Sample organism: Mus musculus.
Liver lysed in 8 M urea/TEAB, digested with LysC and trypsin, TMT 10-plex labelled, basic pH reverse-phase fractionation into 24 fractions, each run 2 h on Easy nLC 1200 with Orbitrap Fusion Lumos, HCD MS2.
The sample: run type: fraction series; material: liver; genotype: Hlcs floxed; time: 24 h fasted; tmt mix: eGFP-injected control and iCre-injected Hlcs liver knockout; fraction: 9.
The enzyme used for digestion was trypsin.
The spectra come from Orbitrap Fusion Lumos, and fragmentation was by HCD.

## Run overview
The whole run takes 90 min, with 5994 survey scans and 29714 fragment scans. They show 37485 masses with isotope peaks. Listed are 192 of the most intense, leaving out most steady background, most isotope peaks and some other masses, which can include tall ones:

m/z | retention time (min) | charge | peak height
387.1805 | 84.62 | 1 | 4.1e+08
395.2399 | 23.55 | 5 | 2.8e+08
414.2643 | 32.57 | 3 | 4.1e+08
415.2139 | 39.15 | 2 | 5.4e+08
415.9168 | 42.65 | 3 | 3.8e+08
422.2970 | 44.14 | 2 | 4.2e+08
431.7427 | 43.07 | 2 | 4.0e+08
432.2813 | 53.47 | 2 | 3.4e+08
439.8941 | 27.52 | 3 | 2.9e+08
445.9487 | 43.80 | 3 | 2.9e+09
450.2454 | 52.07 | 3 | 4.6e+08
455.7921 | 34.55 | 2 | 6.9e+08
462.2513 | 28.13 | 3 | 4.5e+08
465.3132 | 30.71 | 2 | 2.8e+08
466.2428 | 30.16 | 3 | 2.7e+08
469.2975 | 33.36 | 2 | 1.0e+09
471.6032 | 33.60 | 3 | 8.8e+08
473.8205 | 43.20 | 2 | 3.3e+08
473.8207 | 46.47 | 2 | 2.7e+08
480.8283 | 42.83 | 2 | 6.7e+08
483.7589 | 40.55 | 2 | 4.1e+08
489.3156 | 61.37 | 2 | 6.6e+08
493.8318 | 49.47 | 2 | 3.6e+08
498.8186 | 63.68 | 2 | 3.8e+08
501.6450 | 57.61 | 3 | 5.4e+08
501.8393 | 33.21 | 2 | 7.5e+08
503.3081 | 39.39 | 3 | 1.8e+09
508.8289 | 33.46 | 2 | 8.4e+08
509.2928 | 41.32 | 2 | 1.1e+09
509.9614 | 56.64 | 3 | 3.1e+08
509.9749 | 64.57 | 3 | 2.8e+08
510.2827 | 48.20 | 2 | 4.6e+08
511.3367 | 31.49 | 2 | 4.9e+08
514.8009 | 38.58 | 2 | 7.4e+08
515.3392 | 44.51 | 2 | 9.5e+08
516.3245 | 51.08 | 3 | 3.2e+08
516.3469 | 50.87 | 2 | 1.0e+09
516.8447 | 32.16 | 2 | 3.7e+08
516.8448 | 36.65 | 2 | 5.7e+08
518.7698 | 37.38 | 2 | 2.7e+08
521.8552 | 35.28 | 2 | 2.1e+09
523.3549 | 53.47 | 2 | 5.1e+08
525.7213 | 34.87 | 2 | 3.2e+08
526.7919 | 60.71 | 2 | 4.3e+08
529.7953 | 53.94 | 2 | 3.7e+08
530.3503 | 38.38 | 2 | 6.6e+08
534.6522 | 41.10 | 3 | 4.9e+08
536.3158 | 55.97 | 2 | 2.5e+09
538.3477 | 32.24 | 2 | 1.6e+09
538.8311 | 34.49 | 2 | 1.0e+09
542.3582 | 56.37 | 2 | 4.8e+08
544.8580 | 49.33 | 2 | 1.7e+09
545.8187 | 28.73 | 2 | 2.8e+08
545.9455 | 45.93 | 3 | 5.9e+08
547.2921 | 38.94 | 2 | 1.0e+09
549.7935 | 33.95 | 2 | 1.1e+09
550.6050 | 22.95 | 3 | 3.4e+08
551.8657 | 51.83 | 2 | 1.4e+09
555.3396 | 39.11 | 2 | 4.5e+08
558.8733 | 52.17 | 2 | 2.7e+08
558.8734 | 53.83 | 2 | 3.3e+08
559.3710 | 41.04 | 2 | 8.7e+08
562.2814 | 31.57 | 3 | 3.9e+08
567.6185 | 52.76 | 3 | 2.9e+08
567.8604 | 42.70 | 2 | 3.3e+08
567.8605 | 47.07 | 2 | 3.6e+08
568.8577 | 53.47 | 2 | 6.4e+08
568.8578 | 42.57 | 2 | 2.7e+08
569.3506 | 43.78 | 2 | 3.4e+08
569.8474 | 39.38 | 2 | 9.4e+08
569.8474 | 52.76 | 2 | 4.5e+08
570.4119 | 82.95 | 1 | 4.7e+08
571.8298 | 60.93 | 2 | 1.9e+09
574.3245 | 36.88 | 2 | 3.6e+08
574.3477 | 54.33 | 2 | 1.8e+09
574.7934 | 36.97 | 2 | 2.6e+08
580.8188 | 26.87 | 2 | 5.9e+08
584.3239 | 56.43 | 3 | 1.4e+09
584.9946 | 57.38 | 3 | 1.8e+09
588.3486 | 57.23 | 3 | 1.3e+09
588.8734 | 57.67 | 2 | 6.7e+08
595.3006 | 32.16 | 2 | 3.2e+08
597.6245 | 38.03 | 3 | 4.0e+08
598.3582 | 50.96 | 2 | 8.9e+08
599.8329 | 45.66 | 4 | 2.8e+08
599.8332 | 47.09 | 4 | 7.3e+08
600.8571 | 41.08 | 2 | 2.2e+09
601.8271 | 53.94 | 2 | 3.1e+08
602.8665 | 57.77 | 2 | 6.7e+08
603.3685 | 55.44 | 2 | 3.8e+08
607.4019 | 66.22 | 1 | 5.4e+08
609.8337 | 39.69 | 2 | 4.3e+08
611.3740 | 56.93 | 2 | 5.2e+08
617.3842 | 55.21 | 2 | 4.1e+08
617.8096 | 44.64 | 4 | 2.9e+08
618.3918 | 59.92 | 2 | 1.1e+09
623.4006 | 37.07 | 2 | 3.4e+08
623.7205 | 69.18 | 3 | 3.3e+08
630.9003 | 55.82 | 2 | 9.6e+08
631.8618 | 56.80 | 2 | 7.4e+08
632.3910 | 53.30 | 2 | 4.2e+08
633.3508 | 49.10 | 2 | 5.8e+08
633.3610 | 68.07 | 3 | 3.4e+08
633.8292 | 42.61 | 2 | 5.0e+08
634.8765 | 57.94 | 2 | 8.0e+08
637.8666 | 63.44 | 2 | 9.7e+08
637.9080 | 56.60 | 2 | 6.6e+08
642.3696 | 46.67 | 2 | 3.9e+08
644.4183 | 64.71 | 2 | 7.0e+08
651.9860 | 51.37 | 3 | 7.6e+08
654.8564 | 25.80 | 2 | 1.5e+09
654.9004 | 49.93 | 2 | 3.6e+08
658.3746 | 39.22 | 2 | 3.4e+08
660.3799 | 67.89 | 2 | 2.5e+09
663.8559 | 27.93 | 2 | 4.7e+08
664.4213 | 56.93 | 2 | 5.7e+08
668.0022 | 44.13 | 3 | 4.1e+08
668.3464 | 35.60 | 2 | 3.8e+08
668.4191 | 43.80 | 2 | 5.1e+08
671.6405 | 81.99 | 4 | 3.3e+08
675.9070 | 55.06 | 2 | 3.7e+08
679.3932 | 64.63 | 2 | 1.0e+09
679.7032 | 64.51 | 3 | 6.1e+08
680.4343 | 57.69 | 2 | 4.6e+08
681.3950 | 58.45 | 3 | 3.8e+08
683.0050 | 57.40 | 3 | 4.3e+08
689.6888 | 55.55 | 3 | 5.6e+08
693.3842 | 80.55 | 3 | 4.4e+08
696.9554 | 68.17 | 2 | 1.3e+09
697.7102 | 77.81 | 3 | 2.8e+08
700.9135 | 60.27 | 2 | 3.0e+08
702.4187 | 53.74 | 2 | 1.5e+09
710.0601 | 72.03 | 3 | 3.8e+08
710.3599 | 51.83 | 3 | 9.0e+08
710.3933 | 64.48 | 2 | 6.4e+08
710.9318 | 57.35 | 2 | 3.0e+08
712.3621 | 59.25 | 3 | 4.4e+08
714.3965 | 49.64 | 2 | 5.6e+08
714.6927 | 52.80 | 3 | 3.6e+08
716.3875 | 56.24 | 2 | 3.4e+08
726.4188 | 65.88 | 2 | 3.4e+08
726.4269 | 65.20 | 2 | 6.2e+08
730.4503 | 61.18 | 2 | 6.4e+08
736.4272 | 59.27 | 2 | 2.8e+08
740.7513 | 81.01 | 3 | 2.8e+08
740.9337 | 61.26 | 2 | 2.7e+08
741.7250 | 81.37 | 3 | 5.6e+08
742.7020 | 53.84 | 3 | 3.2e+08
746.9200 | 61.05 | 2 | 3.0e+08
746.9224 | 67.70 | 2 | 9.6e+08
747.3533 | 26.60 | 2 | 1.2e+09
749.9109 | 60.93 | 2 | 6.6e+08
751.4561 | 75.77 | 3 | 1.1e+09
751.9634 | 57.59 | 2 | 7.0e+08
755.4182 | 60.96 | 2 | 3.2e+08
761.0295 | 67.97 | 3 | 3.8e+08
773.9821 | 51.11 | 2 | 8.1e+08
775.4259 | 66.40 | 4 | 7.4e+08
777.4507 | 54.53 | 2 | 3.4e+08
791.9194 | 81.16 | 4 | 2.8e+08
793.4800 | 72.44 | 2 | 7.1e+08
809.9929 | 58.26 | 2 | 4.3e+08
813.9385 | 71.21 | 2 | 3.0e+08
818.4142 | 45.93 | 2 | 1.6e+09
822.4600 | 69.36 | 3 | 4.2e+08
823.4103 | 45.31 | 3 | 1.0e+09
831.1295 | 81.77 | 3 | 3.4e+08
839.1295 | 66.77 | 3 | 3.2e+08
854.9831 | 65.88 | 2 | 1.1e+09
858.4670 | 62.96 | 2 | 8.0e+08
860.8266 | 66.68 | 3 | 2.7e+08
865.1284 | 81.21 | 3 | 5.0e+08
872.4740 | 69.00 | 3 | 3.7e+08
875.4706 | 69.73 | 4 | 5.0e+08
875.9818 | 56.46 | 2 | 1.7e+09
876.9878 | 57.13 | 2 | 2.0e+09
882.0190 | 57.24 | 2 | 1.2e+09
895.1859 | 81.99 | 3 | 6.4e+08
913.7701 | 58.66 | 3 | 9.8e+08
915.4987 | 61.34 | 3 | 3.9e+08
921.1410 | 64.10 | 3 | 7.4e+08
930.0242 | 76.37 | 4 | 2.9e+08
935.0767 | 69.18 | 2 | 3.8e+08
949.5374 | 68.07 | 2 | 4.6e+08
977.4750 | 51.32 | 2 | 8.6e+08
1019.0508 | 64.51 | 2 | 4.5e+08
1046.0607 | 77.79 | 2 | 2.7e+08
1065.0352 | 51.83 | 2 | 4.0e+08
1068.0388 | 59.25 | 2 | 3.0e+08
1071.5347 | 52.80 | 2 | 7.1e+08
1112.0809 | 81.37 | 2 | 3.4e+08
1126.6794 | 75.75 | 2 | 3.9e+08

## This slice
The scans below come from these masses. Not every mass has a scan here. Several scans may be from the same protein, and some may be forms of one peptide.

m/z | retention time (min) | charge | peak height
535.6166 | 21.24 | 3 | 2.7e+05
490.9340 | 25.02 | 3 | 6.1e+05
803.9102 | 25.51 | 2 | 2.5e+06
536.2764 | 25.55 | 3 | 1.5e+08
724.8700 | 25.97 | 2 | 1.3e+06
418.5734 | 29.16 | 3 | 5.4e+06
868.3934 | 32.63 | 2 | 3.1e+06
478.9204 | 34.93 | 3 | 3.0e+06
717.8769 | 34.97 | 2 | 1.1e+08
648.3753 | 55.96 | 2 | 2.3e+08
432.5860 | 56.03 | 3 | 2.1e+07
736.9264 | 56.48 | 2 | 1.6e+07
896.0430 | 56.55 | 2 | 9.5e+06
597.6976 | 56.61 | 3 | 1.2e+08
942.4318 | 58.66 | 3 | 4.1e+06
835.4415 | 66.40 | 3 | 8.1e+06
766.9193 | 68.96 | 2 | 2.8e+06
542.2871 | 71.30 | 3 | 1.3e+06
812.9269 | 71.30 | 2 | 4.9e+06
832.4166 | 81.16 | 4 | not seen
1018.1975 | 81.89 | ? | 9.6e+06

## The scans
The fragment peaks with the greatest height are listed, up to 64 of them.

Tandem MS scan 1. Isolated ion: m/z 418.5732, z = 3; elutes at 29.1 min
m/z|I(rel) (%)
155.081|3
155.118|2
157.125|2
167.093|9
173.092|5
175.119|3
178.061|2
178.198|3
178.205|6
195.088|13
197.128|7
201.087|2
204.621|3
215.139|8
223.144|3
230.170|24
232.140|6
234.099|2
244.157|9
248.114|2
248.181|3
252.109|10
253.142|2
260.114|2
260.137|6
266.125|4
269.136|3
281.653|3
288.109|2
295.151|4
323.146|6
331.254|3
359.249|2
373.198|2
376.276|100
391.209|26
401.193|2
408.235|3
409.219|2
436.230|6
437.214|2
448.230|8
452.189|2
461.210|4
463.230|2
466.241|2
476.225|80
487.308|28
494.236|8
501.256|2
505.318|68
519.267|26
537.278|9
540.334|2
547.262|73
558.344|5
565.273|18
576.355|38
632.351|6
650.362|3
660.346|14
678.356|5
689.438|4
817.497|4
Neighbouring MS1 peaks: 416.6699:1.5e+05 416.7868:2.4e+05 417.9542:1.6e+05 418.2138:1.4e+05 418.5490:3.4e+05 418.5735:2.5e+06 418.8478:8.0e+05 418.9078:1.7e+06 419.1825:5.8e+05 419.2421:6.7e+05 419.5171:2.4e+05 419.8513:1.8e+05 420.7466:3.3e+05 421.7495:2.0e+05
Peptide call: ELGHGALAEK(+229.16)
Probability: 0.99
What each peak is:
| m/z | ion |
|---|---|
| 376.276 | y1 |
| 505.318 | y2 |
| 576.355 | y3 |
| 689.438 | y4 |
| 817.497 | y6 |
| 437.214 | b4 |
| 494.236 | b5 |
| 565.273 | b6 |
| 678.356 | b7 |
| 359.249 | y1-NH3 |
| 487.308 | y2-H2O |
| 244.157 | y2-H2O 2+ |
| 558.344 | y3-H2O |
| 476.225 | b5-H2O |
| 547.262 | b6-H2O |
| 660.346 | b7-H2O |
| 215.139 | a2 |
| 409.219 | a4 |
| 466.241 | a5 |
| 537.278 | a6 |
| 650.362 | a7 |
| 167.093 | internal GH-CO |
| 173.092 | internal AE-CO |
| 195.088 | internal GH |
| 201.087 | internal AE |
| 252.109 | internal GHG |
| 266.125 | internal HGA |
| 323.146 | internal GHGA |
| 230.170 | cleaved tag |

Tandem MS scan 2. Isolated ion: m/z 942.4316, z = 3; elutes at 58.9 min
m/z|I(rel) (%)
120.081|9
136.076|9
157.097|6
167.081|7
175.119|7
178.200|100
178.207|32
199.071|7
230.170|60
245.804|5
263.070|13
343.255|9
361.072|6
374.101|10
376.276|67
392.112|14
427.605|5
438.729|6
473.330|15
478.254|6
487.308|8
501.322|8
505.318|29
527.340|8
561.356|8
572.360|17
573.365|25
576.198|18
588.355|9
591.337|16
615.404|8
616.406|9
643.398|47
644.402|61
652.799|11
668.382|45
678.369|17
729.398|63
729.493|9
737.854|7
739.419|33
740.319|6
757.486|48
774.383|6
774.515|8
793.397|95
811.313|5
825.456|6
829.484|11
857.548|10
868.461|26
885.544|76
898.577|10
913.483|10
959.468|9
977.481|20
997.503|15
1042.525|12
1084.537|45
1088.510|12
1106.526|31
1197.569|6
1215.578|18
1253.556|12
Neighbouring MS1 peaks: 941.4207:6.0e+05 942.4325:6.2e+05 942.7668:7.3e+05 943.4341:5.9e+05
Peptide call: (+229.16)-M(+15.99)TLSDPSEM(+15.99)DELMSEEAYEK(+229.16)
Probability: 0.99
What each peak is:
| m/z | ion |
|---|---|
| 376.276 | y1 |
| 505.318 | y2 |
| 668.382 | y3 |
| 739.419 | y4 |
| 868.461 | y5 |
| 997.503 | y6 |
| 1084.537 | y7 |
| 1215.578 | y8 |
| 478.254 | b2 |
| 591.337 | b3 |
| 678.369 | b4 |
| 793.397 | b5 |
| 977.481 | b7 |
| 1106.526 | b8 |
| 1253.556 | b9 |
| 487.308 | y2-H2O |
| 1197.569 | y8-H2O |
| 527.340 | b3-CH4SO |
| 729.398 | b5-CH4SO |
| 913.483 | b7-CH4SO |
| 959.468 | b7-H2O |
| 1042.525 | b8-CH4SO |
| 1088.510 | b8-H2O |
| 374.101 | internal EM(+15.99)D-H2O |
| 392.112 | internal EM(+15.99)D |
| 576.198 | internal PSEM(+15.99)D |
| 136.076 | Imm-Y |
| 230.170 | cleaved tag |

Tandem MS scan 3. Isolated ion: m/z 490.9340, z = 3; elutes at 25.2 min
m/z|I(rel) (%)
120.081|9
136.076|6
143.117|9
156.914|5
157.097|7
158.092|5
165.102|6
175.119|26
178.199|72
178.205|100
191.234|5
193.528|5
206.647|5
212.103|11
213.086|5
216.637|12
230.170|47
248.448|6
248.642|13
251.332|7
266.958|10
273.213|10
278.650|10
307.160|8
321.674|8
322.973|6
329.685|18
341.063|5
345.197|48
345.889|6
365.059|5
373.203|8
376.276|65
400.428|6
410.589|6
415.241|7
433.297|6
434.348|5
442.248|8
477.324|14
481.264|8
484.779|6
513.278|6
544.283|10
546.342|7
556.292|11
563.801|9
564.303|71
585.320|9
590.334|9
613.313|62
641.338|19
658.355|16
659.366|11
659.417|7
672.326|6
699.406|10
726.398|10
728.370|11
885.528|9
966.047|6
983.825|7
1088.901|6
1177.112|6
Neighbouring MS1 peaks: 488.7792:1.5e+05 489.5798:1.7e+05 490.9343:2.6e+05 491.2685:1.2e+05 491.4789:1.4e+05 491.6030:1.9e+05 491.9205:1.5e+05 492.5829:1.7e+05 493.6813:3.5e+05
Peptide call: (+229.16)-DPNGLSPETRR
Probability: 0.99
What each peak is:
| m/z | ion |
|---|---|
| 175.119 | y1 |
| 216.637 | y3 2+ |
| 329.685 | y5 2+ |
| 373.203 | y6 2+ |
| 563.801 | y10 2+ |
| 345.197 | b1 |
| 442.248 | b2 |
| 556.292 | b3 |
| 613.313 | b4 |
| 726.398 | b5 |
| 158.092 | y1-NH3 |
| 415.241 | y3-NH3 |
| 544.283 | y4-NH3 |
| 641.338 | y5-NH3 |
| 728.370 | y6-NH3 |
| 585.320 | a4 |
| 230.170 | cleaved tag |

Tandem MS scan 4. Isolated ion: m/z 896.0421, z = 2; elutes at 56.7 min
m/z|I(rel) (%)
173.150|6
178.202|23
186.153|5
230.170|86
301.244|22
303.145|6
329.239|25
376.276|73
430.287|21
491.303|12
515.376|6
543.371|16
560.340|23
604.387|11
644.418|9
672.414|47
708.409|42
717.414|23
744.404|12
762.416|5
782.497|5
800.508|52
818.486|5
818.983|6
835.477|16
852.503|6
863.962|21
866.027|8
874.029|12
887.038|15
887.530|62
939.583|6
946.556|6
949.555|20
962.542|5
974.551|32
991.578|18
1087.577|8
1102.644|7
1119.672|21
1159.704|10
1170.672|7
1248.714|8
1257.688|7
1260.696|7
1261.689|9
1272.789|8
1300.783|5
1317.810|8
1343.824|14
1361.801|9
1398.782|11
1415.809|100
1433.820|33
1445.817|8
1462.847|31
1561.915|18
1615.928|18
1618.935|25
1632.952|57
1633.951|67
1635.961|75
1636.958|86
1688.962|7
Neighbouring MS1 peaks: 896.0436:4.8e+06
Peptide call: (+229.16)-VTLEYRPVIDK(+229.16)
Probability: 0.99
What each peak is:
| m/z | ion |
|---|---|
| 376.276 | y1 |
| 491.303 | y2 |
| 604.387 | y3 |
| 800.508 | y5 |
| 1119.672 | y7 |
| 560.340 | y7 2+ |
| 1248.714 | y8 |
| 1361.801 | y9 |
| 1462.847 | y10 |
| 329.239 | b1 |
| 430.287 | b2 |
| 543.371 | b3 |
| 672.414 | b4 |
| 835.477 | b5 |
| 991.578 | b6 |
| 1300.783 | b9 |
| 1415.809 | b10 |
| 708.409 | b10 2+ |
| 782.497 | y5-H2O |
| 939.583 | y6-NH3 |
| 1102.644 | y7-NH3 |
| 1445.817 | y10-NH3 |
| 974.551 | b6-NH3 |
| 1170.672 | b8-NH3 |
| 1398.782 | b10-NH3 |
| 301.244 | a1 |
| 515.376 | a3 |
| 644.418 | a4 |
| 1272.789 | a9 |
| 887.038 | p-H2O 2+ |
| 887.530 | p-NH3 2+ |
| 230.170 | cleaved tag |

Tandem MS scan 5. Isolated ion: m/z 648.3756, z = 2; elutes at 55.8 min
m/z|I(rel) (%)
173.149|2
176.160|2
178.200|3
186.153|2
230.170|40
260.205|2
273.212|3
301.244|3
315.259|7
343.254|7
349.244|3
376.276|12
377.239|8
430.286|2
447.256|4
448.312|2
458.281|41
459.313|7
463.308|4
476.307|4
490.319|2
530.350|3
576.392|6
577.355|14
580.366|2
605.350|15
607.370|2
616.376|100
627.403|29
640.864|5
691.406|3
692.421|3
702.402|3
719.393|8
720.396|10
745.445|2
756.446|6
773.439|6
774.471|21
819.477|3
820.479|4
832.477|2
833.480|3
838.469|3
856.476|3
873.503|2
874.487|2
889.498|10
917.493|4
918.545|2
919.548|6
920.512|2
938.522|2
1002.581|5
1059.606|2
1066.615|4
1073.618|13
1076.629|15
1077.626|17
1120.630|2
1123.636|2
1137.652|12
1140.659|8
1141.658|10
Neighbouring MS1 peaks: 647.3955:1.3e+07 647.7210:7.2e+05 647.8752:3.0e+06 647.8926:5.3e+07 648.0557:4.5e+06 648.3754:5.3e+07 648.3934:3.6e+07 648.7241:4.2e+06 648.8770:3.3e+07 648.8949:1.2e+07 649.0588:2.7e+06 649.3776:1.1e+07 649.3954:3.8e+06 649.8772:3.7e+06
Peptide call: (+229.16)-LDFPAM(+15.99)K(+229.16)
Probability: 0.99
What each peak is:
| m/z | ion |
|---|---|
| 376.276 | y1 |
| 691.406 | y4 |
| 838.469 | y5 |
| 343.254 | b1 |
| 458.281 | b2 |
| 605.350 | b3 |
| 702.402 | b4 |
| 773.439 | b5 |
| 459.313 | y2-CH4SO |
| 530.350 | y3-CH4SO |
| 627.403 | y4-CH4SO |
| 774.471 | y5-CH4SO |
| 889.498 | y6-CH4SO |
| 856.476 | b6-CH4SO |
| 315.259 | a1 |
| 430.286 | a2 |
| 577.355 | a3 |
| 745.445 | a5 |
| 616.376 | p-CH4SO 2+ |
| 230.170 | cleaved tag |
Likely co-fragmented peptide: (+229.16)-FVQDLSK(+229.16)/2 at m/z 647.89, with y2 463.308, b2 476.307, y3 576.392, b4 719.393, y5 819.477, b5 832.477, y6 918.545

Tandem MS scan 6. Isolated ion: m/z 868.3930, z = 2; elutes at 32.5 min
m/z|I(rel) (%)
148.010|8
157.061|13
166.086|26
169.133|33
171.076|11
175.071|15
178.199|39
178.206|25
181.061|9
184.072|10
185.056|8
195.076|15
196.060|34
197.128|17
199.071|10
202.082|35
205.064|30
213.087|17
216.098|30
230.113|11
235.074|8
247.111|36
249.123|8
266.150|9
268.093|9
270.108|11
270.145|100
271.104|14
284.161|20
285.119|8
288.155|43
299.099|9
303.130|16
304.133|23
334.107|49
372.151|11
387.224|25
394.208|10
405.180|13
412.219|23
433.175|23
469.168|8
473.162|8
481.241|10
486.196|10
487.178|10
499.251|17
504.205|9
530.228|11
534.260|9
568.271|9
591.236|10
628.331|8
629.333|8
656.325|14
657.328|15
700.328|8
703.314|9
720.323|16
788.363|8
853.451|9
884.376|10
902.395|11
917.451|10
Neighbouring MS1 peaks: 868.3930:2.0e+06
Peptide call: SSIVM(+15.99)GEPVSQSSNSNP
Probability: 0.80
What each peak is:
| m/z | ion |
|---|---|
| 230.113 | y2 |
| 175.071 | b2 |
| 288.155 | b3 |
| 387.224 | b4 |
| 534.260 | b5 |
| 720.323 | b7 |
| 213.087 | y2-NH3 |
| 157.061 | b2-H2O |
| 270.145 | b3-H2O |
| 656.325 | b7-CH4SO |
| 266.150 | internal PVS-H2O |
| 284.161 | internal PVS |
| 285.119 | internal SQS-H2O |
| 303.130 | internal SQS |
| 304.133 | internal VM(+15.99)G |
| 334.107 | internal M(+15.99)GE |
| 412.219 | internal PVSQ |
| 433.175 | internal VM(+15.99)GE |
| 499.251 | internal PVSQS |

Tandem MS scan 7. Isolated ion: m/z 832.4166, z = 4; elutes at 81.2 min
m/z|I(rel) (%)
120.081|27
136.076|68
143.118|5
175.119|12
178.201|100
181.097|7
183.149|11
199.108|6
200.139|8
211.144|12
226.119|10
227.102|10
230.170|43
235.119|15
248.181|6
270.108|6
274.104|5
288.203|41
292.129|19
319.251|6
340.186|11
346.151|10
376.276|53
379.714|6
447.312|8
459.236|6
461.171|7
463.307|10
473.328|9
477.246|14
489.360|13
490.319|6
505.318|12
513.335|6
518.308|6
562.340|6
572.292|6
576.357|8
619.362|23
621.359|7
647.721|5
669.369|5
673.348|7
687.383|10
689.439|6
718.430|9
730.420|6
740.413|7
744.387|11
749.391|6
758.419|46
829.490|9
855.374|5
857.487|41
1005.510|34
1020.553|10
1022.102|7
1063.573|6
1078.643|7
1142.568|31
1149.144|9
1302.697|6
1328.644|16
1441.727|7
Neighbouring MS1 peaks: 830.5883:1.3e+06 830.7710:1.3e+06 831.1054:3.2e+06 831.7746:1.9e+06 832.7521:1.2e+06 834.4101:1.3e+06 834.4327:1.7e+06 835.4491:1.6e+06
Peptide call: HPELPLAVYQVSGEFAM(+15.99)LWHGAQAGAFDLR
Probability: 0.90
What each peak is:
| m/z | ion |
|---|---|
| 175.119 | y1 |
| 288.203 | y2 |
| 749.391 | y7 |
| 1005.510 | y10 |
| 1142.568 | y11 |
| 1328.644 | y12 |
| 1441.727 | y13 |
| 235.119 | b2 |
| 477.246 | b4 |
| 687.383 | b6 |
| 758.419 | b7 |
| 379.714 | b7 2+ |
| 857.487 | b8 |
| 1020.553 | b9 |
| 346.151 | b3-H2O |
| 459.236 | b4-H2O |
| 669.369 | b6-H2O |
| 740.413 | b7-H2O |
| 730.420 | a7 |
| 829.490 | a8 |
| 183.149 | internal LP-CO |
| 199.108 | internal PE-CO |
| 211.144 | internal LP |
| 227.102 | internal PE |
| 274.104 | internal SGE |
| 292.129 | internal YQ |
| 340.186 | internal PEL |
| 621.359 | internal PELPLA |
| 120.081 | Imm-F |
| 136.076 | Imm-Y |

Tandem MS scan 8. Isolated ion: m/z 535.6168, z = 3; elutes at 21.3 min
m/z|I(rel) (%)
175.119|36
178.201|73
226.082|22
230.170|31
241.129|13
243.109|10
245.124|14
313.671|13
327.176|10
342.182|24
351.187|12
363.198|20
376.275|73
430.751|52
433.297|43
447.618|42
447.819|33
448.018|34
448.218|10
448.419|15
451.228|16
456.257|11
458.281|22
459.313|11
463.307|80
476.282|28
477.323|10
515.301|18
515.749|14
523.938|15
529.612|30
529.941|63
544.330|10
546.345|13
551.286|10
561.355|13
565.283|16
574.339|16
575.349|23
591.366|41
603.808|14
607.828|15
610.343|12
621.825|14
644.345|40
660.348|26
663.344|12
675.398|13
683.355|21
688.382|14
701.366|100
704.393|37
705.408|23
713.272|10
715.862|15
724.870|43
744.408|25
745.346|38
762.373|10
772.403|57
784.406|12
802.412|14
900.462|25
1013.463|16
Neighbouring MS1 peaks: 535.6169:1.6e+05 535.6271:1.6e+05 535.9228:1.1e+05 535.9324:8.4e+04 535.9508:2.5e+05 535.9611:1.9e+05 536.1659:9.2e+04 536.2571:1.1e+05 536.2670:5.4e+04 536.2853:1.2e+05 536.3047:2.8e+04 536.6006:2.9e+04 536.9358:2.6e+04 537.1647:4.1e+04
Peptide call: REIGSSDREVLTSR
Probability: 0.99
What each peak is:
| m/z | ion |
|---|---|
| 175.119 | y1 |
| 363.198 | y3 |
| 476.282 | y4 |
| 575.349 | y5 |
| 704.393 | y6 |
| 430.751 | y7 2+ |
| 603.808 | y11 2+ |
| 660.348 | y12 2+ |
| 724.870 | y13 2+ |
| 456.257 | b4 |
| 745.346 | b7 |
| 451.228 | b8 2+ |
| 515.749 | b9 2+ |
| 565.283 | b10 2+ |
| 621.825 | b11 2+ |
| 715.862 | b13 2+ |
| 245.124 | y2-NH3 |
| 1013.463 | b9-NH3 |
| 663.344 | b12-H2O 2+ |
| 529.612 | p-H2O 3+ |
| 529.941 | p-NH3 3+ |

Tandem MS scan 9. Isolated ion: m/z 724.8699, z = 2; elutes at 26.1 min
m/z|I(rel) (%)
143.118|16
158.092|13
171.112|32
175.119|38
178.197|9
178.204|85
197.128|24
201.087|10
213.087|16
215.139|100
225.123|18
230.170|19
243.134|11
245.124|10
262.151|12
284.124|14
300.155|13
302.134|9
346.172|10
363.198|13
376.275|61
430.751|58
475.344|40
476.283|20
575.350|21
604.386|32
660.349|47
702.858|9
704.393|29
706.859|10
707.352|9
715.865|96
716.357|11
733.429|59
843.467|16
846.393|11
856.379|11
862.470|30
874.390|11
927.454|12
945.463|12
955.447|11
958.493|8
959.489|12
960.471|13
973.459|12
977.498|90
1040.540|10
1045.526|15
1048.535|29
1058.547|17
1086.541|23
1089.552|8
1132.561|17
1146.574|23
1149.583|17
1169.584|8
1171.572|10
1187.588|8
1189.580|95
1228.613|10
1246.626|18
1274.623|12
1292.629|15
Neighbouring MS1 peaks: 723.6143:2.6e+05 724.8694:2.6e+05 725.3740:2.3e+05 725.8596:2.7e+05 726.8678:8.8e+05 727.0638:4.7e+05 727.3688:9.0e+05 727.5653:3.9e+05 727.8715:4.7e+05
Relative to scan 8, this peptide measures about 156.10 Da lighter. Shared peaks include that scan's y1, y3, y4, y5, y6, y7 2+ and y12 2+. Moved by the same mass: that scan's b4 to 300.155 (b3 here).
Peptide call: EIGSSDREVLTSR
Probability: 0.99
What each peak is:
| m/z | ion |
|---|---|
| 175.119 | y1 |
| 262.151 | y2 |
| 363.198 | y3 |
| 476.283 | y4 |
| 575.350 | y5 |
| 704.393 | y6 |
| 430.751 | y7 2+ |
| 1149.583 | y10 |
| 660.349 | y12 2+ |
| 243.134 | b2 |
| 300.155 | b3 |
| 874.390 | b8 |
| 973.459 | b9 |
| 1086.541 | b10 |
| 1187.588 | b11 |
| 1274.623 | b12 |
| 158.092 | y1-NH3 |
| 245.124 | y2-NH3 |
| 346.172 | y3-NH3 |
| 843.467 | y7-NH3 |
| 958.493 | y8-NH3 |
| 1045.526 | y9-NH3 |
| 1132.561 | y10-NH3 |
| 1189.580 | y11-NH3 |
| 225.123 | b2-H2O |
| 856.379 | b8-H2O |
| 955.447 | b9-H2O |
| 1169.584 | b11-H2O |
| 215.139 | a2 |
| 846.393 | a8 |
| 945.463 | a9 |
| 1058.547 | a10 |
| 1246.626 | a12 |
| 715.865 | p-H2O 2+ |
| 716.357 | p-NH3 2+ |
| 143.118 | internal IG-CO |
| 171.112 | internal IG |

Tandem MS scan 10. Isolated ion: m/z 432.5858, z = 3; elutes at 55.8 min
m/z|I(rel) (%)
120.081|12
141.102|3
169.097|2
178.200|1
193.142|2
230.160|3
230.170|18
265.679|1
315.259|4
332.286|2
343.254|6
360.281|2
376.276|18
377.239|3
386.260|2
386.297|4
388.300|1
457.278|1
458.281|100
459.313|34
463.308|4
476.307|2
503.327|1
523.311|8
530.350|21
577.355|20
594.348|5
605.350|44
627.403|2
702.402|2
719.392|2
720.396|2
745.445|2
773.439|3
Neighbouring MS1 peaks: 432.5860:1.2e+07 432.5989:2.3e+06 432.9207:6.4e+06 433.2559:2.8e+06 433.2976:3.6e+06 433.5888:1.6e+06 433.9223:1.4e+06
The same neutral mass as scan 5, at another charge and at about the same time. The peaks in common include that scan's b1, b2, b3, b4, b5 and y1.
Peptide call: (+229.16)-LDFPAM(+15.99)K(+229.16)
Probability: 0.99
What each peak is:
| m/z | ion |
|---|---|
| 376.276 | y1 |
| 523.311 | y2 |
| 594.348 | y3 |
| 343.254 | b1 |
| 458.281 | b2 |
| 605.350 | b3 |
| 702.402 | b4 |
| 773.439 | b5 |
| 459.313 | y2-CH4SO |
| 530.350 | y3-CH4SO |
| 627.403 | y4-CH4SO |
| 315.259 | a1 |
| 577.355 | a3 |
| 745.445 | a5 |
| 141.102 | internal PA-CO |
| 169.097 | internal PA |
| 120.081 | Imm-F |
| 230.170 | cleaved tag |

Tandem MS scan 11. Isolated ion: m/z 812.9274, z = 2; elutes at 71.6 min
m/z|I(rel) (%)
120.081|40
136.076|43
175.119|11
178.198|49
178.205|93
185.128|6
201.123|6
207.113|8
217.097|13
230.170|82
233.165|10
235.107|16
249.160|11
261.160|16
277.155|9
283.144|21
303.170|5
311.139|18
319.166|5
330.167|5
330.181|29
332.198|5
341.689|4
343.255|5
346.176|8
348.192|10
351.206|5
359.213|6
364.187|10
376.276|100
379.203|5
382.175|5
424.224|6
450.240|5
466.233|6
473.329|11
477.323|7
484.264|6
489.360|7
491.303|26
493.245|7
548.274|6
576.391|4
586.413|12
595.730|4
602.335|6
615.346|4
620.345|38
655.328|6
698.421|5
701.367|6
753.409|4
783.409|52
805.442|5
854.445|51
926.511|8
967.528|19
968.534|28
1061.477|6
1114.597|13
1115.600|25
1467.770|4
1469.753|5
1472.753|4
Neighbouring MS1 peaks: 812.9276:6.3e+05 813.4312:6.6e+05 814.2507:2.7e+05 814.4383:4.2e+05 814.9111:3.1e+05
Peptide call: FSLYFLAYEDK(+229.16)
Probability: 0.99
What each peak is:
| m/z | ion |
|---|---|
| 376.276 | y1 |
| 491.303 | y2 |
| 620.345 | y3 |
| 783.409 | y4 |
| 854.445 | y5 |
| 967.528 | y6 |
| 484.264 | y6 2+ |
| 1114.597 | y7 |
| 235.107 | b2 |
| 348.192 | b3 |
| 602.335 | y3-H2O |
| 217.097 | b2-H2O |
| 330.181 | b3-H2O |
| 493.245 | b4-H2O |
| 207.113 | a2 |
| 185.128 | internal LA |
| 201.123 | internal SL |
| 233.165 | internal FL-CO |
| 249.160 | internal LY-CO |
| 261.160 | internal FL |
| 277.155 | internal LY |
| 283.144 | internal YF-CO |
| 311.139 | internal YF |
| 332.198 | internal FLA |
| 346.176 | internal SLY-H2O |
| 364.187 | internal SLY |
| 424.224 | internal LYF |
| 120.081 | Imm-F |
| 136.076 | Imm-Y |
| 230.170 | cleaved tag |

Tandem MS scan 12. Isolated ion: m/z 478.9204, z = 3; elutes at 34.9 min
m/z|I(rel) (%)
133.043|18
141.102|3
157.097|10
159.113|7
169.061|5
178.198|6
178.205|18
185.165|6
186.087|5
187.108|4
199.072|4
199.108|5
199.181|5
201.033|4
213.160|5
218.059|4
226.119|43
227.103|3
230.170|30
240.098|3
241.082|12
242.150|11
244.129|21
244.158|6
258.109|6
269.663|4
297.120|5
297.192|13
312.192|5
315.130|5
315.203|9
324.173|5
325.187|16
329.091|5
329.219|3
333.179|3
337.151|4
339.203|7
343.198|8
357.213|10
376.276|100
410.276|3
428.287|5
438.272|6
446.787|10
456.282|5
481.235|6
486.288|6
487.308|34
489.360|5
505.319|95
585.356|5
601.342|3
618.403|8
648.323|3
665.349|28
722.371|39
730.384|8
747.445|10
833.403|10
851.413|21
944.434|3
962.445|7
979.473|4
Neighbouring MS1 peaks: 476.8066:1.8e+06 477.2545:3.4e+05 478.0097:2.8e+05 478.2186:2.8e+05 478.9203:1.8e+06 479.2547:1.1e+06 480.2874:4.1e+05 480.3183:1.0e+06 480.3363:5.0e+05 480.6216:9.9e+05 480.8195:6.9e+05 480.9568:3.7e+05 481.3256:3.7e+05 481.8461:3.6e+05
Peptide call: VGSVLQEGC(+57.02)EK(+229.16)
Probability: 0.99
What each peak is:
| m/z | ion |
|---|---|
| 376.276 | y1 |
| 505.319 | y2 |
| 665.349 | y3 |
| 333.179 | y3 2+ |
| 722.371 | y4 |
| 851.413 | y5 |
| 979.473 | y6 |
| 157.097 | b2 |
| 244.129 | b3 |
| 343.198 | b4 |
| 456.282 | b5 |
| 487.308 | y2-H2O |
| 244.158 | y2-H2O 2+ |
| 648.323 | y3-NH3 |
| 324.173 | y3-H2O 2+ |
| 833.403 | y5-H2O |
| 962.445 | y6-NH3 |
| 481.235 | y6-H2O 2+ |
| 226.119 | b3-H2O |
| 325.187 | b4-H2O |
| 438.272 | b5-H2O |
| 315.203 | a4 |
| 428.287 | a5 |
| 159.113 | internal SV-CO |
| 185.165 | internal VL-CO |
| 187.108 | internal SV |
| 213.160 | internal VL |
| 218.059 | internal GC(+57.02) |
| 240.098 | internal QE-H2O |
| 242.150 | internal LQ |
| 258.109 | internal QE |
| 297.120 | internal QEG-H2O |
| 315.130 | internal QEG |
| 357.213 | internal GSVL |
| 133.043 | Imm-C(cam) |
| 230.170 | cleaved tag |

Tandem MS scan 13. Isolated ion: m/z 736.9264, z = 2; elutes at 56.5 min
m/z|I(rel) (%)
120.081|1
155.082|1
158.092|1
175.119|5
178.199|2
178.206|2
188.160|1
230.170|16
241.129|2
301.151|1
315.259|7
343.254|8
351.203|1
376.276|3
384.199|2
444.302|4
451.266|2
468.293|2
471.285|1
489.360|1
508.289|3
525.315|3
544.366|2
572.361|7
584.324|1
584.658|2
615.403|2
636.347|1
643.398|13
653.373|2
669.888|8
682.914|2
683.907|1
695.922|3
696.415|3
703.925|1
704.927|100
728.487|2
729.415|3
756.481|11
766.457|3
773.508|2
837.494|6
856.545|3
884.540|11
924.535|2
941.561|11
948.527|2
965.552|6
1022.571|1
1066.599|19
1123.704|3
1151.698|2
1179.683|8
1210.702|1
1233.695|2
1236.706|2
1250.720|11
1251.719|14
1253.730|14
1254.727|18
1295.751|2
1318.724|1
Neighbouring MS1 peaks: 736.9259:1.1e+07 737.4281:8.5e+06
Peptide call: (+229.16)-LTQALQGPLM(+15.99)R
Probability: 0.99
What each peak is:
| m/z | ion |
|---|---|
| 175.119 | y1 |
| 343.254 | b1 |
| 444.302 | b2 |
| 572.361 | b3 |
| 643.398 | b4 |
| 756.481 | b5 |
| 884.540 | b6 |
| 941.561 | b7 |
| 1151.698 | b9 |
| 158.092 | y1-NH3 |
| 468.293 | y4-CH4SO |
| 525.315 | y5-CH4SO |
| 653.373 | y6-CH4SO |
| 766.457 | y7-CH4SO |
| 837.494 | y8-CH4SO |
| 965.552 | y9-CH4SO |
| 1066.599 | y10-CH4SO |
| 924.535 | b7-NH3 |
| 315.259 | a1 |
| 544.366 | a3 |
| 615.403 | a4 |
| 728.487 | a5 |
| 856.545 | a6 |
| 1123.704 | a9 |
| 704.927 | p-CH4SO 2+ |
| 301.151 | internal TQA |
| 230.170 | cleaved tag |

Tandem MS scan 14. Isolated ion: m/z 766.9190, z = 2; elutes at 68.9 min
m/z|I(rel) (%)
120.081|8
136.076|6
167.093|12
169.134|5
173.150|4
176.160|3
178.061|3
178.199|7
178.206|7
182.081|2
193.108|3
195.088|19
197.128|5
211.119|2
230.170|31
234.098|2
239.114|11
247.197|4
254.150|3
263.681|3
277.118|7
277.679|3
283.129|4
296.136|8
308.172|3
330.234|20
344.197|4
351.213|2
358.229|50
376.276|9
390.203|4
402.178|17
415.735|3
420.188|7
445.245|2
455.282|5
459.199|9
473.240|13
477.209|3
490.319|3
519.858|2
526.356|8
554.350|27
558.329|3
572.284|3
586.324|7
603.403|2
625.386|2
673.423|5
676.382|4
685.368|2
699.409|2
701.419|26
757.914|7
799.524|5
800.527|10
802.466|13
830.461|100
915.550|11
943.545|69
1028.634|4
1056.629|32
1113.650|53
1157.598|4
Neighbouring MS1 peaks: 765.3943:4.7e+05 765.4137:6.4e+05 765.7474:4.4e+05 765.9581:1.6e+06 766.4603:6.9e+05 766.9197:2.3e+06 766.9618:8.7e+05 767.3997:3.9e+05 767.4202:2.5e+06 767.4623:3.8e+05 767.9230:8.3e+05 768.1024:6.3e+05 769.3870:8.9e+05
Peptide call: (+229.16)-QPVFELLGHTY
Probability: 0.99
What each peak is:
| m/z | ion |
|---|---|
| 182.081 | y1 |
| 283.129 | y2 |
| 420.188 | y3 |
| 477.209 | y4 |
| 358.229 | b1 |
| 455.282 | b2 |
| 554.350 | b3 |
| 701.419 | b4 |
| 830.461 | b5 |
| 943.545 | b6 |
| 1056.629 | b7 |
| 1113.650 | b8 |
| 676.382 | b10 2+ |
| 402.178 | y3-H2O |
| 459.199 | y4-H2O |
| 572.284 | y5-H2O |
| 685.368 | y6-H2O |
| 1157.598 | y10-H2O |
| 330.234 | a1 |
| 526.356 | a3 |
| 673.423 | a4 |
| 802.466 | a5 |
| 915.550 | a6 |
| 1028.634 | a7 |
| 757.914 | p-H2O 2+ |
| 167.093 | internal GH-CO |
| 169.134 | internal PV-CO |
| 195.088 | internal GH |
| 197.128 | internal PV |
| 211.119 | internal HT-CO |
| 239.114 | internal HT |
| 277.118 | internal FE |
| 296.136 | internal GHT |
| 308.172 | internal LGH |
| 344.197 | internal PVF |
| 390.203 | internal FEL |
| 473.240 | internal PVFE |
| 586.324 | internal PVFEL |
| 699.409 | internal PVFELL |
| 120.081 | Imm-F |
| 136.076 | Imm-Y |
| 230.170 | cleaved tag |

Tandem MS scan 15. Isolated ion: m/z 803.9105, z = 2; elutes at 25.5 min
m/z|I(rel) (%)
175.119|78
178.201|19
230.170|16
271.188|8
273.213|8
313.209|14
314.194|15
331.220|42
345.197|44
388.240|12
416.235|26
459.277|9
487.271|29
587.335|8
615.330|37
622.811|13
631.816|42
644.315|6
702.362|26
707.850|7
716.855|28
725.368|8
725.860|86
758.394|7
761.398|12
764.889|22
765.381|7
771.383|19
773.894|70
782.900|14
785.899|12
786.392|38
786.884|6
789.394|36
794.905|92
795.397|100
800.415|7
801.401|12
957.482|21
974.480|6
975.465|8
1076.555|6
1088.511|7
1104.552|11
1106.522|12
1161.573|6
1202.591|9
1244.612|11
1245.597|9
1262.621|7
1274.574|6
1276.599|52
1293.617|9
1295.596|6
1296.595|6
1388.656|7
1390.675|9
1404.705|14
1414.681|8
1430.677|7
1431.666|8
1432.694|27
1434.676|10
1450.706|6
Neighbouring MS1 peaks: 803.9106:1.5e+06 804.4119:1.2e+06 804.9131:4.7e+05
Peptide call: (+229.16)-DAAQSSPAFGDRR
Probability: 0.99
What each peak is:
| m/z | ion |
|---|---|
| 175.119 | y1 |
| 331.220 | y2 |
| 1262.621 | y12 |
| 631.816 | y12 2+ |
| 345.197 | b1 |
| 416.235 | b2 |
| 487.271 | b3 |
| 615.330 | b4 |
| 702.362 | b5 |
| 789.394 | b6 |
| 957.482 | b8 |
| 1104.552 | b9 |
| 1161.573 | b10 |
| 1276.599 | b11 |
| 1432.694 | b12 |
| 716.855 | b12 2+ |
| 313.209 | y2-H2O |
| 314.194 | y2-NH3 |
| 800.415 | y7-H2O |
| 801.401 | y7-NH3 |
| 974.480 | y9-H2O |
| 975.465 | y9-NH3 |
| 1244.612 | y12-H2O |
| 1245.597 | y12-NH3 |
| 622.811 | y12-H2O 2+ |
| 771.383 | b6-H2O |
| 1414.681 | b12-H2O |
| 707.850 | b12-H2O 2+ |
| 388.240 | a2 |
| 459.277 | a3 |
| 587.335 | a4 |
| 761.398 | a6 |
| 1076.555 | a9 |
| 1404.705 | a12 |
| 794.905 | p-H2O 2+ |
| 795.397 | p-NH3 2+ |
| 644.315 | internal PAFGDR |
| 230.170 | cleaved tag |

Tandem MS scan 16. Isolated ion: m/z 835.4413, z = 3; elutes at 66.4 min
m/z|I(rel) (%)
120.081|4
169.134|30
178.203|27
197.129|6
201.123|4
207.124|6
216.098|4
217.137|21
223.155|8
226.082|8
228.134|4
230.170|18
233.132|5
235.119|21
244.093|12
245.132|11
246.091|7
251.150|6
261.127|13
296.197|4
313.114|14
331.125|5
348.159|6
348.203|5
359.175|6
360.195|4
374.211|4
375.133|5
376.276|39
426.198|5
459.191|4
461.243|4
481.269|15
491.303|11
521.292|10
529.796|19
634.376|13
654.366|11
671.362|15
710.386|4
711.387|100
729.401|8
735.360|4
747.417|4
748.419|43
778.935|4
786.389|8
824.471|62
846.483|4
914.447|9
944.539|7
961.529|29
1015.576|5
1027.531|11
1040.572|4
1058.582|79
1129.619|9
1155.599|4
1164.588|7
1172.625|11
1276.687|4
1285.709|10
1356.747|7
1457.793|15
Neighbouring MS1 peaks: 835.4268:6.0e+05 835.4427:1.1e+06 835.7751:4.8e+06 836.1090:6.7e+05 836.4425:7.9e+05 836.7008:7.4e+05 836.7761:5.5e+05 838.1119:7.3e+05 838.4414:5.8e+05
Peptide call: (+229.16)-GYALNPVANFHLQNGAVM(+15.99)WR selected as M+1
Probability: 0.60
What each peak is:
| m/z | ion |
|---|---|
| 735.360 | y6 |
| 1027.531 | y18 2+ |
| 521.292 | b3 |
| 634.376 | b4 |
| 748.419 | b5 |
| 944.539 | b7 |
| 1015.576 | b8 |
| 1129.619 | b9 |
| 1276.687 | b10 |
| 671.362 | y6-CH4SO |
| 120.081 | Imm-F |
| 230.170 | cleaved tag |

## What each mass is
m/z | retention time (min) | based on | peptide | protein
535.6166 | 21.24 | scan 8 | REIGSSDREVLTSR | Pnpt1
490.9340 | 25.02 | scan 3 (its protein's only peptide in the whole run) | (+229.16)-DPNGLSPETRR | Rbp4 (rests on one peptide)
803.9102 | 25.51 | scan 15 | (+229.16)-DAAQSSPAFGDRR | Alad
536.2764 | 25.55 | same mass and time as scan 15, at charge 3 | (+229.16)-DAAQSSPAFGDRR | Alad
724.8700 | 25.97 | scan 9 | EIGSSDREVLTSR | Pnpt1
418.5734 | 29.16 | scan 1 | ELGHGALAEK(+229.16) | Pnpt1
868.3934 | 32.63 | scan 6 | SSIVM(+15.99)GEPVSQSSNSNP (uncertain) | Pnpt1, if the peptide is right
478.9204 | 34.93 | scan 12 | VGSVLQEGC(+57.02)EK(+229.16) | Sdha
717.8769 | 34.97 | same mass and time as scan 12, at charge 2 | VGSVLQEGC(+57.02)EK(+229.16) | Sdha
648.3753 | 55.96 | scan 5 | (+229.16)-LDFPAM(+15.99)K(+229.16) | Glo1
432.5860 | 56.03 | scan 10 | (+229.16)-LDFPAM(+15.99)K(+229.16) | Glo1
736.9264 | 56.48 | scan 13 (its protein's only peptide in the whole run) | (+229.16)-LTQALQGPLM(+15.99)R | Mlycd (rests on one peptide)
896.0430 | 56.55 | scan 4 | (+229.16)-VTLEYRPVIDK(+229.16) | Sdha
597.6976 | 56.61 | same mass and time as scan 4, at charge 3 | (+229.16)-VTLEYRPVIDK(+229.16) | Sdha
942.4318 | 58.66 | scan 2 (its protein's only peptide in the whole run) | (+229.16)-M(+15.99)TLSDPSEM(+15.99)DELMSEEAYEK(+229.16) | Gcsh (rests on one peptide)
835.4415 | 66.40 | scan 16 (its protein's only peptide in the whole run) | (+229.16)-GYALNPVANFHLQNGAVM(+15.99)WR selected as M+1 (uncertain) | Mlycd, if the peptide is right (rests on one peptide)
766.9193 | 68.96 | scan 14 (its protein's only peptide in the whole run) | (+229.16)-QPVFELLGHTY | Pex7 (rests on one peptide)
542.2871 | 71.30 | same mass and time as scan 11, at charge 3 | FSLYFLAYEDK(+229.16) | Glo1
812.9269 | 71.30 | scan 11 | FSLYFLAYEDK(+229.16) | Glo1
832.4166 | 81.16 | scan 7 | HPELPLAVYQVSGEFAM(+15.99)LWHGAQAGAFDLR | Alad
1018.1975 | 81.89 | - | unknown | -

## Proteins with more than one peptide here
- Scans 1, 8 and 9: 3 peptides of Polyribonucleotide nucleotidyltransferase 1, mitochondrial (Pnpt1, Q8K1R3). These scans cover residues 119-132 and 447-456 of its 783 residues. Scan 6 may belong here too.
- Scans 4 and 12: 2 peptides of Succinate dehydrogenase [ubiquinone] flavoprotein subunit, mitochondrial (Sdha, Q8K2B3). These scans cover residues 528-538 and 637-647 of its 664 residues.
- Scans 5, 10 and 11: 2 peptides of Lactoylglutathione lyase (Glo1, Q9CPU0). These scans cover residues 61-78 of its 184 residues.
- Scans 7 and 15: 2 peptides of Delta-aminolevulinic acid dehydratase (Alad, P10518). These scans cover residues 210-222 and 268-297 of its 330 residues.